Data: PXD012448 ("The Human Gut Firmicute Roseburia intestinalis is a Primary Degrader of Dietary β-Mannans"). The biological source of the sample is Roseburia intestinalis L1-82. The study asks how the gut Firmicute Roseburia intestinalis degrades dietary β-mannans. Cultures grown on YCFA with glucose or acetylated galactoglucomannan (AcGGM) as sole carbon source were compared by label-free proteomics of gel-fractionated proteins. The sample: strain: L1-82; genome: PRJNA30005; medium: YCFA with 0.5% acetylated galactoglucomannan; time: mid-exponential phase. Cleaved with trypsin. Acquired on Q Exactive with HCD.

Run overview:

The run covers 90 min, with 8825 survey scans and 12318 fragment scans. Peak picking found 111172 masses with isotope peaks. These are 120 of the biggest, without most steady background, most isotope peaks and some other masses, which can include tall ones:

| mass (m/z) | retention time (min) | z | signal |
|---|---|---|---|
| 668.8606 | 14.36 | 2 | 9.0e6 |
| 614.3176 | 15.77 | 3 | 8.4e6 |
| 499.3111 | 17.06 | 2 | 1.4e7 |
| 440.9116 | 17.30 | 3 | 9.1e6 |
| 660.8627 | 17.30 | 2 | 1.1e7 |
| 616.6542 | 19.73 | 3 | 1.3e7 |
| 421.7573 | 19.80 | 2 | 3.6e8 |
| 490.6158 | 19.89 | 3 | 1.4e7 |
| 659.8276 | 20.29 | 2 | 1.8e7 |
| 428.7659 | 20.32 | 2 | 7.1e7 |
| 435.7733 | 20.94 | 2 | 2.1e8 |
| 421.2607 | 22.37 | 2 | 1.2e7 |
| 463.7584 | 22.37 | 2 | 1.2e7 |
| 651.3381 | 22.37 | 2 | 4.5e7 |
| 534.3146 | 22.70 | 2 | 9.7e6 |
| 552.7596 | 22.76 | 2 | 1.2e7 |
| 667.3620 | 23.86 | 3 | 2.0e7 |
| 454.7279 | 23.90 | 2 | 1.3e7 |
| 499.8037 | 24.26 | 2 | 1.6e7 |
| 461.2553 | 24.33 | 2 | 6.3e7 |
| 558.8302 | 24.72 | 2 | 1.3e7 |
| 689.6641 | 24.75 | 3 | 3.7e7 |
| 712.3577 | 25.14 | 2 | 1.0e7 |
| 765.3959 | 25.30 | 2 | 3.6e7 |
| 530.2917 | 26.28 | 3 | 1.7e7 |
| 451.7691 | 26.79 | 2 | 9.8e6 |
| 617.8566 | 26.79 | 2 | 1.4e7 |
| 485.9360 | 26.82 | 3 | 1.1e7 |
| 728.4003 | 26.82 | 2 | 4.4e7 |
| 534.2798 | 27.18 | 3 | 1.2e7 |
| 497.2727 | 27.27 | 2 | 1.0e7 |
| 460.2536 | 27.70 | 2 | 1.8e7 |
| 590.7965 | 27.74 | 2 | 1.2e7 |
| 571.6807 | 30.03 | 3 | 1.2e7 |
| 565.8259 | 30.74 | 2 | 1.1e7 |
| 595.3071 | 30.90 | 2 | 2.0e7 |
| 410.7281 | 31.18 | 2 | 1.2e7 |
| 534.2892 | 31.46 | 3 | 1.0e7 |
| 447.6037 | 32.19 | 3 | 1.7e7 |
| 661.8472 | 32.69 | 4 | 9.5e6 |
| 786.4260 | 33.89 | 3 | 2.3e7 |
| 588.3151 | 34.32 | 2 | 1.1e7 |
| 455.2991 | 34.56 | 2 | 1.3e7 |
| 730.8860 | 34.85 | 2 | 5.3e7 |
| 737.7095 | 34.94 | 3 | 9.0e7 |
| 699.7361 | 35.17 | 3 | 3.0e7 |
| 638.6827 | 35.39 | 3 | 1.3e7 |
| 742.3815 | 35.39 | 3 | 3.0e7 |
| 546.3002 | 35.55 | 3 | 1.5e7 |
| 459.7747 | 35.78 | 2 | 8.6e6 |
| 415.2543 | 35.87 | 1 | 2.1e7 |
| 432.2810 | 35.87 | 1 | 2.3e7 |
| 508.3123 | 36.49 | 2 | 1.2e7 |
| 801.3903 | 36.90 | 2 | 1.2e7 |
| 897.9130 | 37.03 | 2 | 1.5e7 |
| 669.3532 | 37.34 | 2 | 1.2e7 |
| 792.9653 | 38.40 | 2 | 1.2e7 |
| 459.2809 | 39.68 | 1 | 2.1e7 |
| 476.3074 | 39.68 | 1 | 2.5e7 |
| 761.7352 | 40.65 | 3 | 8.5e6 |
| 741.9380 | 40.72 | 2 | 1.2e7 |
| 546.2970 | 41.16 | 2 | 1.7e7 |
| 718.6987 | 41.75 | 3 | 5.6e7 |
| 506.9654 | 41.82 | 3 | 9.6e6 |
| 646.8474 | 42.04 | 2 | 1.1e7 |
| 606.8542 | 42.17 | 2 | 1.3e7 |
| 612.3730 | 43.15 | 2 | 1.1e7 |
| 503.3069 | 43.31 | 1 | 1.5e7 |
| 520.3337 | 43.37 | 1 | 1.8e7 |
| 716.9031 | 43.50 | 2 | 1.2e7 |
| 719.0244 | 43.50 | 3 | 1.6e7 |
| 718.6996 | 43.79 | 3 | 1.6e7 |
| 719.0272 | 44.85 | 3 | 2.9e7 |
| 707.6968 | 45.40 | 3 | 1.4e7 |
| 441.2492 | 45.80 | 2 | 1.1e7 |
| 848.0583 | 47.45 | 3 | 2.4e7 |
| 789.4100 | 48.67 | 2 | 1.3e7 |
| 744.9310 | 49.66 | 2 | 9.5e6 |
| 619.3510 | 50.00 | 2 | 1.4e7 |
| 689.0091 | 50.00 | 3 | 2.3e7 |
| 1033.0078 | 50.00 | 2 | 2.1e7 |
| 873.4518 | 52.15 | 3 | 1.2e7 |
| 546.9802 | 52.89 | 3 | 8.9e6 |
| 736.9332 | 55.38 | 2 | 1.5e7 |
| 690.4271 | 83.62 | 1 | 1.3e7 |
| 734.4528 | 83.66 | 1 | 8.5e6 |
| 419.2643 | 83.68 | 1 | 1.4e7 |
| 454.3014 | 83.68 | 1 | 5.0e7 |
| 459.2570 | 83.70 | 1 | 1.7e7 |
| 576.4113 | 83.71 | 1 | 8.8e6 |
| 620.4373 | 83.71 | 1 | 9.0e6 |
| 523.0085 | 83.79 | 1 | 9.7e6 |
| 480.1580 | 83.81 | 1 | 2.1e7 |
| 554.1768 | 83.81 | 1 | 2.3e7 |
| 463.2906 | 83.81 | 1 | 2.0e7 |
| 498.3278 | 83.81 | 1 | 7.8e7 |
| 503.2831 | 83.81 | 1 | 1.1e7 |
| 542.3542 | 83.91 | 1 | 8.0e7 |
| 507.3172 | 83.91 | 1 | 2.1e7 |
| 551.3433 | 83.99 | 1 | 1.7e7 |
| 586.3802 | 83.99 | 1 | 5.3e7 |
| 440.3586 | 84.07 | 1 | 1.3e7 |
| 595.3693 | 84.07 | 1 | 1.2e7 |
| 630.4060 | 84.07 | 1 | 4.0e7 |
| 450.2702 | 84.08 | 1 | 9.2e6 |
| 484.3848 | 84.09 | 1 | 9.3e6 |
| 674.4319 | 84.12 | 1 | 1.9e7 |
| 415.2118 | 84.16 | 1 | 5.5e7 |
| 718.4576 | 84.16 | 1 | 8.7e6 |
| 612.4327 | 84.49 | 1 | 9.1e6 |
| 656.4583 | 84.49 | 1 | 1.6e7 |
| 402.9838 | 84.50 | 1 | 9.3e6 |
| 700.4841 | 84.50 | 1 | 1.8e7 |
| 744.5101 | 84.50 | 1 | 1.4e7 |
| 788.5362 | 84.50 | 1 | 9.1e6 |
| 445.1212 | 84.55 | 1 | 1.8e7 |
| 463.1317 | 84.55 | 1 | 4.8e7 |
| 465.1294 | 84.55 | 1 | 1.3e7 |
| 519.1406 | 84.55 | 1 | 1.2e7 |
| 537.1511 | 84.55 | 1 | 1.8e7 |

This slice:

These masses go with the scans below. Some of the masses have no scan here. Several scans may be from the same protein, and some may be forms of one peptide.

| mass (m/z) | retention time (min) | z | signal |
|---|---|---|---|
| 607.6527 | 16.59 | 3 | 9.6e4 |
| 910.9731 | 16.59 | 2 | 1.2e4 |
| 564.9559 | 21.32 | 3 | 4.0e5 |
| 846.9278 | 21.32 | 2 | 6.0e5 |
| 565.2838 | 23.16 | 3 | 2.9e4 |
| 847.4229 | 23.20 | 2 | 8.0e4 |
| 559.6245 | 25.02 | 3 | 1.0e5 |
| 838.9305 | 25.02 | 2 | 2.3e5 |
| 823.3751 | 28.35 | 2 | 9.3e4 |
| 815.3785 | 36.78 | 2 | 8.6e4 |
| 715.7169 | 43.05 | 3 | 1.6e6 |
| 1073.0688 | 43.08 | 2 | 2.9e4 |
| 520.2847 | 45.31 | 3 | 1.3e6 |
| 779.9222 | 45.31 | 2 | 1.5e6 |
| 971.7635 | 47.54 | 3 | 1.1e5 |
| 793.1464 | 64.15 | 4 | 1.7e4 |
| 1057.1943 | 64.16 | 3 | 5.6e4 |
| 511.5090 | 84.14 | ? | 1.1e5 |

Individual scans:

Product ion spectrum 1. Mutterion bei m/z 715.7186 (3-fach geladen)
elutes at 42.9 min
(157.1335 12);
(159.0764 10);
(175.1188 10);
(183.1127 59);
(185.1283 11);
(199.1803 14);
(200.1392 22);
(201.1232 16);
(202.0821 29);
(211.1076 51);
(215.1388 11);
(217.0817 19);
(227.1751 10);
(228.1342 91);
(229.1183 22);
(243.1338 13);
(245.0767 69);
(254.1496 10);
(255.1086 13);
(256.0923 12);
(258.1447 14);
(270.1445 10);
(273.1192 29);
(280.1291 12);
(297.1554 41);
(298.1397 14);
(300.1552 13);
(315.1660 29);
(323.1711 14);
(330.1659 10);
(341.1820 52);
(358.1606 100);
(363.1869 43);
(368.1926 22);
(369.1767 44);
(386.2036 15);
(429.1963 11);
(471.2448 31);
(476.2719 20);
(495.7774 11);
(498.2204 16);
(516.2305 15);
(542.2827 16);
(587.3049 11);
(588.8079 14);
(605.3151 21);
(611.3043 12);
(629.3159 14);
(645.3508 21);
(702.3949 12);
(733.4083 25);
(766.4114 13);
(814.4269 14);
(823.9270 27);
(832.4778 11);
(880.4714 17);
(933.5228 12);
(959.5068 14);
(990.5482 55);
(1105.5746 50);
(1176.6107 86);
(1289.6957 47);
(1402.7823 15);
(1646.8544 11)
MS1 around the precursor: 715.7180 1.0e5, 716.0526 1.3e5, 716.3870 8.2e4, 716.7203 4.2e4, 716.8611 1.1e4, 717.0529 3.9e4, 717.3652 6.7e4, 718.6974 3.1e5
Peptide matches:
- LNSAIDELLADGTVKEISEK | high
Source protein: ABC transporter, substrate-binding protein, family 3 (RIL182_00217, C7GCP2)
Peak identities: 157.13 int AI-CO | 159.08 int SA | 183.11 int TV-H2O | 185.13 int AI | 199.18 int LL-CO | 200.14 a2 | 201.12 int TV | 202.08 int NS | 211.11 b2-NH3 | 215.14 int EL-CO | 217.08 int SE | 227.18 int LL | 228.13 b2 | 229.12 int ID | 243.13 int EL | 245.08 int DE | 255.11 int NSA-H2O | 258.14 y2-H2O | 273.12 int NSA | 297.16 b3-H2O | 298.14 b3-NH3 | 300.16 int AID | 315.17 b3 | 330.17 int EIS | 358.16 int IDE | 363.19 y3 | 368.19 b4-H2O | 369.18 b4-NH3 | 386.20 b4 | 429.20 int AIDE | 471.24 int IDEL | 476.27 y4 | 495.78 y9++ | 587.30 y5-H2O | 588.81 y11++ | 605.32 y5 | 645.35 y12++ | 733.41 y6 | 766.41 y14++ | 823.93 y15++ | 832.48 y7 | 880.47 y16++ | 933.52 y8 | 959.51 y18++ | 990.55 y9 | 1105.57 y10 | 1176.61 y11 | 1289.70 y12 | 1402.78 y13 | 1646.85 y15

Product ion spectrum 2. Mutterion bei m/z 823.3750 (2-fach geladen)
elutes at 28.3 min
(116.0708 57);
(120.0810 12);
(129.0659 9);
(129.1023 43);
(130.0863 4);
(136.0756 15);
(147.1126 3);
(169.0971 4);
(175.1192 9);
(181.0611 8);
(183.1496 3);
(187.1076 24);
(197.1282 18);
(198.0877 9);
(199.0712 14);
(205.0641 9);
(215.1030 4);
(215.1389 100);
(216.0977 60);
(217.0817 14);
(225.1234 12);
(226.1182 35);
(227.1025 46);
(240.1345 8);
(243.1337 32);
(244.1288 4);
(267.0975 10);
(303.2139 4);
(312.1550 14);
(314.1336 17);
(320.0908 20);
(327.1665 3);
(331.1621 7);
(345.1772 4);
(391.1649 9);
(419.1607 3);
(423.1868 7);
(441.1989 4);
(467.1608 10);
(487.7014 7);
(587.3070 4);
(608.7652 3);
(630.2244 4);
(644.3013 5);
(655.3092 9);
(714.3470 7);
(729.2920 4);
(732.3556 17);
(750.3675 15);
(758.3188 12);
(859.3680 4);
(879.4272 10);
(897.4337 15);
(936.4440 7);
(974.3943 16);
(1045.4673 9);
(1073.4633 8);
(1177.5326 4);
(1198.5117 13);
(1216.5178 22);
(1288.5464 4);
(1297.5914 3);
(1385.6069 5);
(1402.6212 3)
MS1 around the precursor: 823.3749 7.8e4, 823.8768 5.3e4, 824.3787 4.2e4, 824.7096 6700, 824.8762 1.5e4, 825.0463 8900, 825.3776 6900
Peptide matches:
- EISEKYFGM(+15.99)DVSQP | high
Source protein: ABC transporter, substrate-binding protein, family 3 (RIL182_00217, C7GCP2)
Peak identities: 116.07 y1 | 120.08 imm F | 136.08 imm Y | 169.10 int VS-H2O | 187.11 int VS | 198.09 int SQ-H2O | 199.07 int SE-H2O | 205.06 int GM(+15.99) | 215.10 int DV | 215.14 a2 | 216.10 int SQ | 217.08 int SE | 225.12 b2-H2O | 226.12 y2-H2O | 227.10 y2-NH3 | 243.13 b2 | 244.13 y2 | 312.16 b3-H2O | 314.13 y3-NH3 | 320.09 int GM(+15.99)D | 327.17 int SEK-H2O | 331.16 y3 | 345.18 int SEK | 419.16 int GM(+15.99)DV | 441.20 b4-H2O | 467.16 int FGM(+15.99)D | 587.31 b5 | 608.77 b10++ | 732.36 b6-H2O | 750.37 b6 | 879.43 b7-H2O | 897.43 b7 | 936.44 b8-H2O | 1198.51 b10-H2O | 1216.52 b10 | 1297.59 b11-H2O | 1385.61 b12-NH3 | 1402.62 b12

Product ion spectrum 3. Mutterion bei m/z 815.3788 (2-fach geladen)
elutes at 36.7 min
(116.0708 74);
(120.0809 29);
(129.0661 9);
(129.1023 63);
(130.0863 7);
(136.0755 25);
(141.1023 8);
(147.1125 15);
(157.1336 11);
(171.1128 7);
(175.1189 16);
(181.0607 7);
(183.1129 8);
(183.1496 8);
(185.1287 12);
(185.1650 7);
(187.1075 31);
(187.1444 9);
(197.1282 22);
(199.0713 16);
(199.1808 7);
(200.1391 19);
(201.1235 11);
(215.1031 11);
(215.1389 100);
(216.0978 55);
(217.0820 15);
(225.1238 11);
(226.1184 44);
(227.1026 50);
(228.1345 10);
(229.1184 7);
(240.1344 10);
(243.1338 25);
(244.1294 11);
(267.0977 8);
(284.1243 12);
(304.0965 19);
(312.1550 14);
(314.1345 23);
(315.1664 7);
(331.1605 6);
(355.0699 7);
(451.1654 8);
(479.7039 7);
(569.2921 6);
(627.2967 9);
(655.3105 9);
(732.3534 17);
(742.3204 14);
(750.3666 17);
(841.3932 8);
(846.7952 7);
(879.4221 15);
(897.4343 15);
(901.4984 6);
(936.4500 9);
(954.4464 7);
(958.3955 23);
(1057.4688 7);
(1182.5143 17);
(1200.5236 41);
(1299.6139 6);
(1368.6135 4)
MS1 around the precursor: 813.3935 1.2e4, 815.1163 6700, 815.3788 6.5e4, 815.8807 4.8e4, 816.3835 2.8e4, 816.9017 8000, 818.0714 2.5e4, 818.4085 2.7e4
Relative to scan 2, this peptide measures about 15.99 Da lighter. Shared peaks include scan 2's b2, b6, b7, y1, y2 and y3. Shifted by that mass: that scan's b10 to 1200.52.
Peptide matches:
- EISEKYFGMDVSQP | high
Source protein: ABC transporter, substrate-binding protein, family 3 (RIL182_00217, C7GCP2)
Peak identities: 116.07 y1 | 120.08 imm F | 136.08 imm Y | 183.11 int IS-H2O | 187.11 int VS | 199.07 int SE-H2O | 201.12 int IS | 215.10 int DV | 215.14 a2 | 216.10 int SQ | 217.08 int SE | 225.12 b2-H2O | 226.12 y2-H2O | 227.10 y2-NH3 | 243.13 b2 | 244.13 y2 | 304.10 int GMD | 312.16 b3-H2O | 314.13 y3-NH3 | 315.17 int VSQ | 331.16 y3 | 451.17 int FGMD | 569.29 b5-H2O | 732.35 b6-H2O | 750.37 b6 | 879.42 b7-H2O | 897.43 b7 | 936.45 b8-H2O | 954.45 b8 | 1182.51 b10-H2O | 1200.52 b10 | 1368.61 b12-H2O

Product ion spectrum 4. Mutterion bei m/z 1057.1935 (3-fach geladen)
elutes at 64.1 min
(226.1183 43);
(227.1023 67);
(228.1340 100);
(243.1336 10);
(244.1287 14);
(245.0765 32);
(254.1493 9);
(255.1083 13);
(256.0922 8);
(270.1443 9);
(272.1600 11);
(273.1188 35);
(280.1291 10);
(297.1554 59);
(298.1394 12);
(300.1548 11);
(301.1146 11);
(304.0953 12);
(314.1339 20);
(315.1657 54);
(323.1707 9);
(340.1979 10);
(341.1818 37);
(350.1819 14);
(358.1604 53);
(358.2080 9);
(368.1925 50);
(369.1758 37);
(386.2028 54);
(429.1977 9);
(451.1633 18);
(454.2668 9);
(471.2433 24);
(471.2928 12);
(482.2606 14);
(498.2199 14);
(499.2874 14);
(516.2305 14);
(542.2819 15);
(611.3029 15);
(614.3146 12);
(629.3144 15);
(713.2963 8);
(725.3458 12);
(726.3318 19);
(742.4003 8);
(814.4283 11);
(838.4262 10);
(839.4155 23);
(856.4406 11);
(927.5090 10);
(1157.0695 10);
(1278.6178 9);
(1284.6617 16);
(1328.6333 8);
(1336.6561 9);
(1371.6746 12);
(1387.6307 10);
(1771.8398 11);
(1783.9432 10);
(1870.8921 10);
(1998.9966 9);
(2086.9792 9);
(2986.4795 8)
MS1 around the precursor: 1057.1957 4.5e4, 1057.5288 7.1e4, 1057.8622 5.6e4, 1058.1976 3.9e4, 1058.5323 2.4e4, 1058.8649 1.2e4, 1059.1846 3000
Compared with scan 1, the neutral mass is about 1024.42 Da heavier. Recurring here: that scan's b2, b3 and b4. Shifted by that mass, divided by the ion's charge: scan 1's y14++ to 1278.62 (y23++ here).
Peptide matches:
- LNSAIDELLADGTVKEISEKYFGMDVSQP | fairly high
Source protein: ABC transporter, substrate-binding protein, family 3 (RIL182_00217, C7GCP2)
Peak identities: 226.12 y2-H2O | 227.10 y2-NH3 | 228.13 b2 | 243.13 int EL | 244.13 y2 | 245.08 int DE | 254.15 int SAI-H2O | 255.11 int NSA-H2O | 272.16 int SAI | 273.12 int NSA | 297.16 b3-H2O | 298.14 b3-NH3 | 300.15 int AID | 304.10 int GMD | 314.13 y3-NH3 | 315.17 b3 | 358.16 int IDE | 358.21 a4 | 368.19 b4-H2O | 369.18 b4-NH3 | 386.20 b4 | 429.20 int AIDE | 451.16 int FGMD | 471.24 int IDEL | 471.29 a5 | 482.26 b5-NH3 | 499.29 b5 | 614.31 b6 | 725.35 b7-H2O | 726.33 b7-NH3 | 838.43 b8-H2O | 839.42 b8-NH3 | 856.44 b8 | 1278.62 y23++

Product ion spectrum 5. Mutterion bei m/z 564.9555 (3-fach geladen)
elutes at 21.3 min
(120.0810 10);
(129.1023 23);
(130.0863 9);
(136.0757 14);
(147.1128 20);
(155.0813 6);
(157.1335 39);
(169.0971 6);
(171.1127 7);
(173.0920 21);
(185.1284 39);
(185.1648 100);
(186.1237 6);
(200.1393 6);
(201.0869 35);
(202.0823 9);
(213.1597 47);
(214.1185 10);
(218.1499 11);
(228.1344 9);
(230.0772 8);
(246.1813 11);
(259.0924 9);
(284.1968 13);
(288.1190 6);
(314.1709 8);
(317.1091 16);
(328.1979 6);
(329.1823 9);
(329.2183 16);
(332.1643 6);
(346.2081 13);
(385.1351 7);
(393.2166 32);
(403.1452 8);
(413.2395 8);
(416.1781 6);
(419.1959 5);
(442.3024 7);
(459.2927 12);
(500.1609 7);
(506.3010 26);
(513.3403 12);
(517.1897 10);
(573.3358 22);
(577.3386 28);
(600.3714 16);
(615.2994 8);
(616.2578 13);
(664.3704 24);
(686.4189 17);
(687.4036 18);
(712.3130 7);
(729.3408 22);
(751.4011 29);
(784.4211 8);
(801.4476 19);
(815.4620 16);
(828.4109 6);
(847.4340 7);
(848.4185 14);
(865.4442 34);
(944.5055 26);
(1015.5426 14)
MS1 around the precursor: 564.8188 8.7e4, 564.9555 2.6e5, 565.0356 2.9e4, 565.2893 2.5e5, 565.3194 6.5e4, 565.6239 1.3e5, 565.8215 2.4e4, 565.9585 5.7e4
Peptide matches:
- IVAESDNVNSSAIM(+15.99)VK | high
Source protein: ABC transporter, substrate-binding protein, family 3 (RIL182_00217, C7GCP2)
Peak identities: 129.10 y1-H2O | 130.09 y1-NH3 | 147.11 y1 | 157.13 int AI-CO | 171.11 int VA | 173.09 int AE-CO | 185.13 int AI | 185.16 a2 | 186.12 int NV-CO | 201.09 int AE | 202.08 int NS | 213.16 b2 | 214.12 int NV | 230.08 int DN | 246.18 y2 | 284.20 b3 | 288.12 int AES | 317.11 int SDN | 329.22 y3-CH4SO | 332.16 int AIM(+15.99) | 393.22 y3 | 403.15 int AESD | 413.24 b4 | 416.18 int SDNV | 419.20 int SAIM(+15.99) | 442.30 y4-CH4SO | 506.30 y4 | 513.34 y5-CH4SO | 577.34 y5 | 600.37 y6-CH4SO | 615.30 b6 | 664.37 y6 | 687.40 y7-CH4SO | 712.31 b7-NH3 | 729.34 b7 | 751.40 y7 | 801.45 y8-CH4SO | 828.41 b8 | 847.43 y8-H2O | 848.42 y8-NH3 | 865.44 y8

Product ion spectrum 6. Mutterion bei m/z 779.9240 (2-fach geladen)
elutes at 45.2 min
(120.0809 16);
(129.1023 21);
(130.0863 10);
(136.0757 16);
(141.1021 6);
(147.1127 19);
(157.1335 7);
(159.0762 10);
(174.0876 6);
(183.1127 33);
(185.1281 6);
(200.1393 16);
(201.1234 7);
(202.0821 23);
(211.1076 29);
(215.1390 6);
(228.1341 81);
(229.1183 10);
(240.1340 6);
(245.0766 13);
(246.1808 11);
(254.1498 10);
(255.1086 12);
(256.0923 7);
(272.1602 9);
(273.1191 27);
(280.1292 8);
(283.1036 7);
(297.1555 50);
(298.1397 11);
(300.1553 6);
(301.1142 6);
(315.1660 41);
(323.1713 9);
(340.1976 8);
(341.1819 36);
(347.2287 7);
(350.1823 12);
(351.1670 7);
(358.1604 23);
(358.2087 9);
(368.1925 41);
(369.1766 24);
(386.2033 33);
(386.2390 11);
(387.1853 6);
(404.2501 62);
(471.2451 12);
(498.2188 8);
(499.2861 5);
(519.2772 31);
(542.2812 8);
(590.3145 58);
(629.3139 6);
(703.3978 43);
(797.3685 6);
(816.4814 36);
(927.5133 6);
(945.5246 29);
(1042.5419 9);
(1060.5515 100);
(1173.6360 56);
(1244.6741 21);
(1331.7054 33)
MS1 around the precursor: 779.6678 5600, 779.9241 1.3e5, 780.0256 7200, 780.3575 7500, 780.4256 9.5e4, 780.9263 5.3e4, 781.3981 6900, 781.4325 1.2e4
Against scan 1, the neutral mass is about 586.30 Da lighter. Recurring here: that scan's b2, b3 and b4. Moved by the same mass: scan 1's y6 to 147.11 (y1 here), y7 to 246.18 (y2 here), y8 to 347.23 (y3 here), y9 to 404.25 (y4 here), y10 to 519.28 (y5 here).
Peptide matches:
- LNSAIDELLADGTVK | high
Source protein: ABC transporter, substrate-binding protein, family 3 (RIL182_00217, C7GCP2)
Peak identities: 129.10 y1-H2O | 130.09 y1-NH3 | 147.11 y1 | 157.13 int AI-CO | 159.08 int SA | 174.09 int NS-CO | 183.11 int TV-H2O | 185.13 int AI | 200.14 a2 | 201.12 int TV | 202.08 int NS | 211.11 b2-NH3 | 228.13 b2 | 229.12 int ID | 245.08 int DE | 246.18 y2 | 254.15 int SAI-H2O | 255.11 int NSA-H2O | 272.16 int SAI | 273.12 int NSA | 297.16 b3-H2O | 298.14 b3-NH3 | 300.16 int AID | 315.17 b3 | 347.23 y3 | 358.16 int IDE | 358.21 a4 | 368.19 b4-H2O | 369.18 b4-NH3 | 386.20 b4 | 386.24 y4-H2O | 387.19 int SAID | 404.25 y4 | 471.25 int IDEL | 499.29 b5 | 519.28 y5 | 590.31 y6 | 703.40 y7 | 816.48 y8 | 927.51 y9-H2O | 945.52 y9 | 1042.54 y10-H2O | 1060.55 y10 | 1173.64 y11 | 1244.67 y12 | 1331.71 y13

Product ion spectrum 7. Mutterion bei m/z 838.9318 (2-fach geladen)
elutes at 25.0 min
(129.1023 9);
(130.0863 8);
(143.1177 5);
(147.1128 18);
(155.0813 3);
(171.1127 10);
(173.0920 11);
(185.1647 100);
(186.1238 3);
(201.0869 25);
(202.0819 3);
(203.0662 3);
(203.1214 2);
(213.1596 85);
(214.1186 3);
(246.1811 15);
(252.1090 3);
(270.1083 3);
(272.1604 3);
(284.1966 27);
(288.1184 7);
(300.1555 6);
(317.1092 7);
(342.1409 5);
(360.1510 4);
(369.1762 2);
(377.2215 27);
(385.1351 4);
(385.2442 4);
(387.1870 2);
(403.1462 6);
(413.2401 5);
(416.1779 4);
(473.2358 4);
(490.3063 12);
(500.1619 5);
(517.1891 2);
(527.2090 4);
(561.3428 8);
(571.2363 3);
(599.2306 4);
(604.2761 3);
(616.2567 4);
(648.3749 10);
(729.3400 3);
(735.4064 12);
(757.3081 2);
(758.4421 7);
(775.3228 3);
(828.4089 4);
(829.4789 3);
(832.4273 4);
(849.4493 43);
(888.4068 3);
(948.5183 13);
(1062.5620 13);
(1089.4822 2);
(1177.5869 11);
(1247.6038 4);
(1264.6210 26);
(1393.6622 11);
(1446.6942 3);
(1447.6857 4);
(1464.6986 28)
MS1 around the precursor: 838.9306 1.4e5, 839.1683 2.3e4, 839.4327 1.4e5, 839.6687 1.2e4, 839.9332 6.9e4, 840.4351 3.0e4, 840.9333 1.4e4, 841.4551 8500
Relative to scan 5, the neutral mass is about 16.00 Da lighter. Recurring here: scan 5's b2, b3, b4, b7, b8, y1 and y2. Shifted by that mass: that scan's y3 to 377.22, y4 to 490.31, y5 to 561.34, y6 to 648.37, y7 to 735.41.
Peptide matches:
- IVAESDNVNSSAIMVK | high
Source protein: ABC transporter, substrate-binding protein, family 3 (RIL182_00217, C7GCP2)
Peak identities: 129.10 y1-H2O | 130.09 y1-NH3 | 143.12 int VA-CO | 147.11 y1 | 171.11 int VA | 173.09 int AE-CO | 185.16 a2 | 186.12 int NV-CO | 201.09 int AE | 202.08 int NS | 203.07 int SD | 213.16 b2 | 214.12 int NV | 246.18 y2 | 270.11 int AES-H2O | 272.16 int SAI | 284.20 b3 | 288.12 int AES | 300.16 int VAE | 317.11 int SDN | 360.15 int NSSA | 377.22 y3 | 385.24 a4 | 387.19 int VAES | 403.15 int AESD | 413.24 b4 | 416.18 int SDNV | 490.31 y4 | 561.34 y5 | 648.37 y6 | 729.34 b7 | 735.41 y7 | 828.41 b8 | 832.43 y8-NH3 | 849.45 y8 | 948.52 y9 | 1062.56 y10 | 1177.59 y11 | 1247.60 y12-NH3 | 1264.62 y12 | 1393.66 y13 | 1446.69 y14-H2O | 1447.69 y14-NH3 | 1464.70 y14

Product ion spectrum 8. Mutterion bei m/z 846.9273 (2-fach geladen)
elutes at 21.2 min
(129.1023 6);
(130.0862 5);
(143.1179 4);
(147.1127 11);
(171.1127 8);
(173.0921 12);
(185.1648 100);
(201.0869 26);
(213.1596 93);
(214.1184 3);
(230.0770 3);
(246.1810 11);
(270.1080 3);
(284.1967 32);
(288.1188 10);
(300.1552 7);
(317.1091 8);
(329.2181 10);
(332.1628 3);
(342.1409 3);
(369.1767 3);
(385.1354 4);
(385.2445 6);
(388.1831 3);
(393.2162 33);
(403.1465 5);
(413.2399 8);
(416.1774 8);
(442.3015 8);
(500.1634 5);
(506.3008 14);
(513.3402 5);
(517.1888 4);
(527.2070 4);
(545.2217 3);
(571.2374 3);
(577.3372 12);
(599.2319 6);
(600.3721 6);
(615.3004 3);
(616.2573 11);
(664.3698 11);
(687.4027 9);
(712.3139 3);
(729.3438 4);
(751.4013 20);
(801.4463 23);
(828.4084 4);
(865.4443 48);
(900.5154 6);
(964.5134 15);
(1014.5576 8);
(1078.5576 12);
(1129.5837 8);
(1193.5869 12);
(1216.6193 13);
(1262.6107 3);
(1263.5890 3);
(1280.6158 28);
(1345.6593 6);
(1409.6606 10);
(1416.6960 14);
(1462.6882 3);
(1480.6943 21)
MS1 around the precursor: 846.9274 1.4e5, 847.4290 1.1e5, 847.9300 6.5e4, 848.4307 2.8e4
The same neutral mass as scan 5, at another charge and at about the same time. Shared peaks include that scan's y1, y2, y3, y4, y5, y6, y7 and y8.
Peptide matches:
- IVAESDNVNSSAIM(+15.99)VK | high
Source protein: ABC transporter, substrate-binding protein, family 3 (RIL182_00217, C7GCP2)
Peak identities: 129.10 y1-H2O | 130.09 y1-NH3 | 143.12 int VA-CO | 147.11 y1 | 171.11 int VA | 173.09 int AE-CO | 185.16 a2 | 201.09 int AE | 213.16 b2 | 214.12 int NV | 230.08 int DN | 246.18 y2 | 270.11 int AES-H2O | 284.20 b3 | 288.12 int AES | 300.16 int VAE | 317.11 int SDN | 329.22 y3-CH4SO | 332.16 int AIM(+15.99) | 385.24 a4 | 388.18 int VNSS | 393.22 y3 | 403.15 int AESD | 413.24 b4 | 416.18 int SDNV | 442.30 y4-CH4SO | 506.30 y4 | 513.34 y5-CH4SO | 577.34 y5 | 600.37 y6-CH4SO | 615.30 b6 | 664.37 y6 | 687.40 y7-CH4SO | 712.31 b7-NH3 | 729.34 b7 | 751.40 y7 | 801.45 y8-CH4SO | 828.41 b8 | 865.44 y8 | 900.52 y9-CH4SO | 964.51 y9 | 1014.56 y10-CH4SO | 1078.56 y10 | 1129.58 y11-CH4SO | 1193.59 y11 | 1216.62 y12-CH4SO | 1262.61 y12-H2O | 1263.59 y12-NH3 | 1280.62 y12 | 1345.66 y13-CH4SO | 1409.66 y13 | 1416.70 y14-CH4SO | 1462.69 y14-H2O | 1480.69 y14

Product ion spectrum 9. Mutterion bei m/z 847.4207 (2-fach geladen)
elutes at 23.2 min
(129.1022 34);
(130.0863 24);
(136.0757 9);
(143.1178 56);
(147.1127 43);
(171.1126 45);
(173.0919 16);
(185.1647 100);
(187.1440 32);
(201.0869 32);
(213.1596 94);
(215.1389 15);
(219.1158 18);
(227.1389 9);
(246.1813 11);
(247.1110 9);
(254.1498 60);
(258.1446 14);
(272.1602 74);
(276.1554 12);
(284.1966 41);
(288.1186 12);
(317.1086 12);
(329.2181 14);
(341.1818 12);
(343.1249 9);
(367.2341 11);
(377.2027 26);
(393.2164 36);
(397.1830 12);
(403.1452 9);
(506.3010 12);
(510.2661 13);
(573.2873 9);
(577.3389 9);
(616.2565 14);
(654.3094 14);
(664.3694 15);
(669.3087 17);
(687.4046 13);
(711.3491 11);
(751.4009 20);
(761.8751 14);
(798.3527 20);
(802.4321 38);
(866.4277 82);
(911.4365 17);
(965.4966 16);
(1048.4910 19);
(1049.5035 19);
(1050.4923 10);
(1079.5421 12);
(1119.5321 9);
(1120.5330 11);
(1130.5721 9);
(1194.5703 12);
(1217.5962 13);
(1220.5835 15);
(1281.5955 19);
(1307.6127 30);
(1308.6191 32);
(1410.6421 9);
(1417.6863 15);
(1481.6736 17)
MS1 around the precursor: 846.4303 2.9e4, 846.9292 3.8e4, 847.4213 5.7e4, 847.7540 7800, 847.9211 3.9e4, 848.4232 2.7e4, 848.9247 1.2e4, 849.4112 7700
Compared with scan 5, the neutral mass is about 0.98 Da heavier. Recurring here: that scan's b3, y1, y2, y3, y4, y5, y6 and y7. Shifted by that mass: scan 5's y8 to 866.43.
Peptide matches:
- IVAESDNVN(+0.98)SSAIM(+15.99)VK | high
Source protein: ABC transporter, substrate-binding protein, family 3 (RIL182_00217, C7GCP2)
Peak identities: 129.10 y1-H2O | 130.09 y1-NH3 | 147.11 y1 | 185.16 a2 | 213.16 b2 | 246.18 y2 | 254.15 int SAI-H2O | 272.16 int SAI | 284.20 b3 | 288.12 int AES | 317.11 int SDN | 329.22 y3-CH4SO | 393.22 y3 | 403.15 int AESD | 506.30 y4 | 577.34 y5 | 664.37 y6 | 687.40 y7-CH4SO | 751.40 y7 | 802.43 y8-CH4SO | 866.43 y8 | 965.50 y9 | 1079.54 y10 | 1130.57 y11-CH4SO | 1194.57 y11 | 1217.60 y12-CH4SO | 1281.60 y12 | 1410.64 y13 | 1417.69 y14-CH4SO | 1481.67 y14

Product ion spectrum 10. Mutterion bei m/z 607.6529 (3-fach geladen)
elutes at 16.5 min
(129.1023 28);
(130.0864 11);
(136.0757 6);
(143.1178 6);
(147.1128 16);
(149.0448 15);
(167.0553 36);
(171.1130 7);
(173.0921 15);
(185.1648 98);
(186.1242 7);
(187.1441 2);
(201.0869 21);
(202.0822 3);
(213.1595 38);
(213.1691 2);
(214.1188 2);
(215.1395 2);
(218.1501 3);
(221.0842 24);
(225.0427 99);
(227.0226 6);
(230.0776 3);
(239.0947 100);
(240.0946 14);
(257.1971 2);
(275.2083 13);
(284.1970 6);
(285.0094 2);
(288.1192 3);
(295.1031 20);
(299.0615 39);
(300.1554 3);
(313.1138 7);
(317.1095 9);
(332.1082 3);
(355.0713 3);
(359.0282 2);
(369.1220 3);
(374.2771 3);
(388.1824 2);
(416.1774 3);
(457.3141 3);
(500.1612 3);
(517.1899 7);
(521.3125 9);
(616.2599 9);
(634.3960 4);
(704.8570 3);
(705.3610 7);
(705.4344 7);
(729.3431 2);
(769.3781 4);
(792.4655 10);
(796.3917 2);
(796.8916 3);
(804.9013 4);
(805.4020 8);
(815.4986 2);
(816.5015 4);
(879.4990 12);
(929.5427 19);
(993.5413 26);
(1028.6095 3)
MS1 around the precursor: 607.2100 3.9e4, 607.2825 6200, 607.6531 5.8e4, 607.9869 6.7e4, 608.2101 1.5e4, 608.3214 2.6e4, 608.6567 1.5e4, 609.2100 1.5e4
Compared with scan 5, the neutral mass is about 128.09 Da heavier. Shared peaks include that scan's b2, b3, b7 and y1. Shifted by that mass: that scan's y2 to 374.28 (y3 here), y3 to 521.31 (y4 here), y4 to 634.40 (y5 here), y5 to 705.43 (y6 here), y6 to 792.47 (y7 here).
Peptide matches:
- IVAESDNVNSSAIM(+15.99)VKK | high
Source protein: ABC transporter, substrate-binding protein, family 3 (RIL182_00217, C7GCP2)
Peak identities: 129.10 y1-H2O | 130.09 y1-NH3 | 147.11 y1 | 185.16 a2 | 213.16 b2 | 257.20 y2-H2O | 275.21 y2 | 284.20 b3 | 288.12 int AES | 300.16 int VAE | 317.11 int SDN | 332.11 int ESD | 374.28 y3 | 388.18 int VNSS | 416.18 int SDNV | 457.31 y4-CH4SO | 521.31 y4 | 634.40 y5 | 704.86 y13++ | 705.43 y6 | 729.34 b7 | 769.38 y14++ | 792.47 y7 | 796.39 y15-NH3++ | 796.89 y15-NH3++ isotope | 804.90 y15++ | 815.50 y8-CH4SO | 879.50 y8 | 929.54 y9-CH4SO | 993.54 y9 | 1028.61 y10-CH4SO

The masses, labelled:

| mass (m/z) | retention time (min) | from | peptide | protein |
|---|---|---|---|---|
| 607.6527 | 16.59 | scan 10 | IVAESDNVNSSAIM(+15.99)VKK | ABC transporter, substrate-binding protein, family 3 (C7GCP2) |
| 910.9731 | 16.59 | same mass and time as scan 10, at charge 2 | IVAESDNVNSSAIM(+15.99)VKK | ABC transporter, substrate-binding protein, family 3 (C7GCP2) |
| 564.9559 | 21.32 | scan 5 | IVAESDNVNSSAIM(+15.99)VK | ABC transporter, substrate-binding protein, family 3 (C7GCP2) |
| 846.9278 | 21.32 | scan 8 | IVAESDNVNSSAIM(+15.99)VK | ABC transporter, substrate-binding protein, family 3 (C7GCP2) |
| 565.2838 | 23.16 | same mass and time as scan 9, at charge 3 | IVAESDNVN(+0.98)SSAIM(+15.99)VK | ABC transporter, substrate-binding protein, family 3 (C7GCP2) |
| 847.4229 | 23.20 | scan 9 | IVAESDNVN(+0.98)SSAIM(+15.99)VK | ABC transporter, substrate-binding protein, family 3 (C7GCP2) |
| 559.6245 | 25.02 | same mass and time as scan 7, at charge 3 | IVAESDNVNSSAIMVK | ABC transporter, substrate-binding protein, family 3 (C7GCP2) |
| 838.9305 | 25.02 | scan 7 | IVAESDNVNSSAIMVK | ABC transporter, substrate-binding protein, family 3 (C7GCP2) |
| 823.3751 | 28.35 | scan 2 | EISEKYFGM(+15.99)DVSQP | ABC transporter, substrate-binding protein, family 3 (C7GCP2) |
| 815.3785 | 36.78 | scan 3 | EISEKYFGMDVSQP | ABC transporter, substrate-binding protein, family 3 (C7GCP2) |
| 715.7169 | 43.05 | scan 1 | LNSAIDELLADGTVKEISEK | ABC transporter, substrate-binding protein, family 3 (C7GCP2) |
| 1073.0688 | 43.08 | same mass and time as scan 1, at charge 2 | LNSAIDELLADGTVKEISEK | ABC transporter, substrate-binding protein, family 3 (C7GCP2) |
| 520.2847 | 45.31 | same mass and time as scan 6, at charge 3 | LNSAIDELLADGTVK | ABC transporter, substrate-binding protein, family 3 (C7GCP2) |
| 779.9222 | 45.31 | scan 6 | LNSAIDELLADGTVK | ABC transporter, substrate-binding protein, family 3 (C7GCP2) |
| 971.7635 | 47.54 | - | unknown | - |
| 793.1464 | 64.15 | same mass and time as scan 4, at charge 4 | LNSAIDELLADGTVKEISEKYFGMDVSQP | ABC transporter, substrate-binding protein, family 3 (C7GCP2) |
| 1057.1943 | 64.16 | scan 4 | LNSAIDELLADGTVKEISEKYFGMDVSQP | ABC transporter, substrate-binding protein, family 3 (C7GCP2) |
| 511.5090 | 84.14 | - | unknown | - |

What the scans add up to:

- Scans 1, 2, 3, 4, 5, 6, 7, 8, 9 and 10: 6 peptides of ABC transporter, substrate-binding protein, family 3 (RIL182_00217, C7GCP2). These scans cover residues 231-247 and 256-284 of its 284 residues.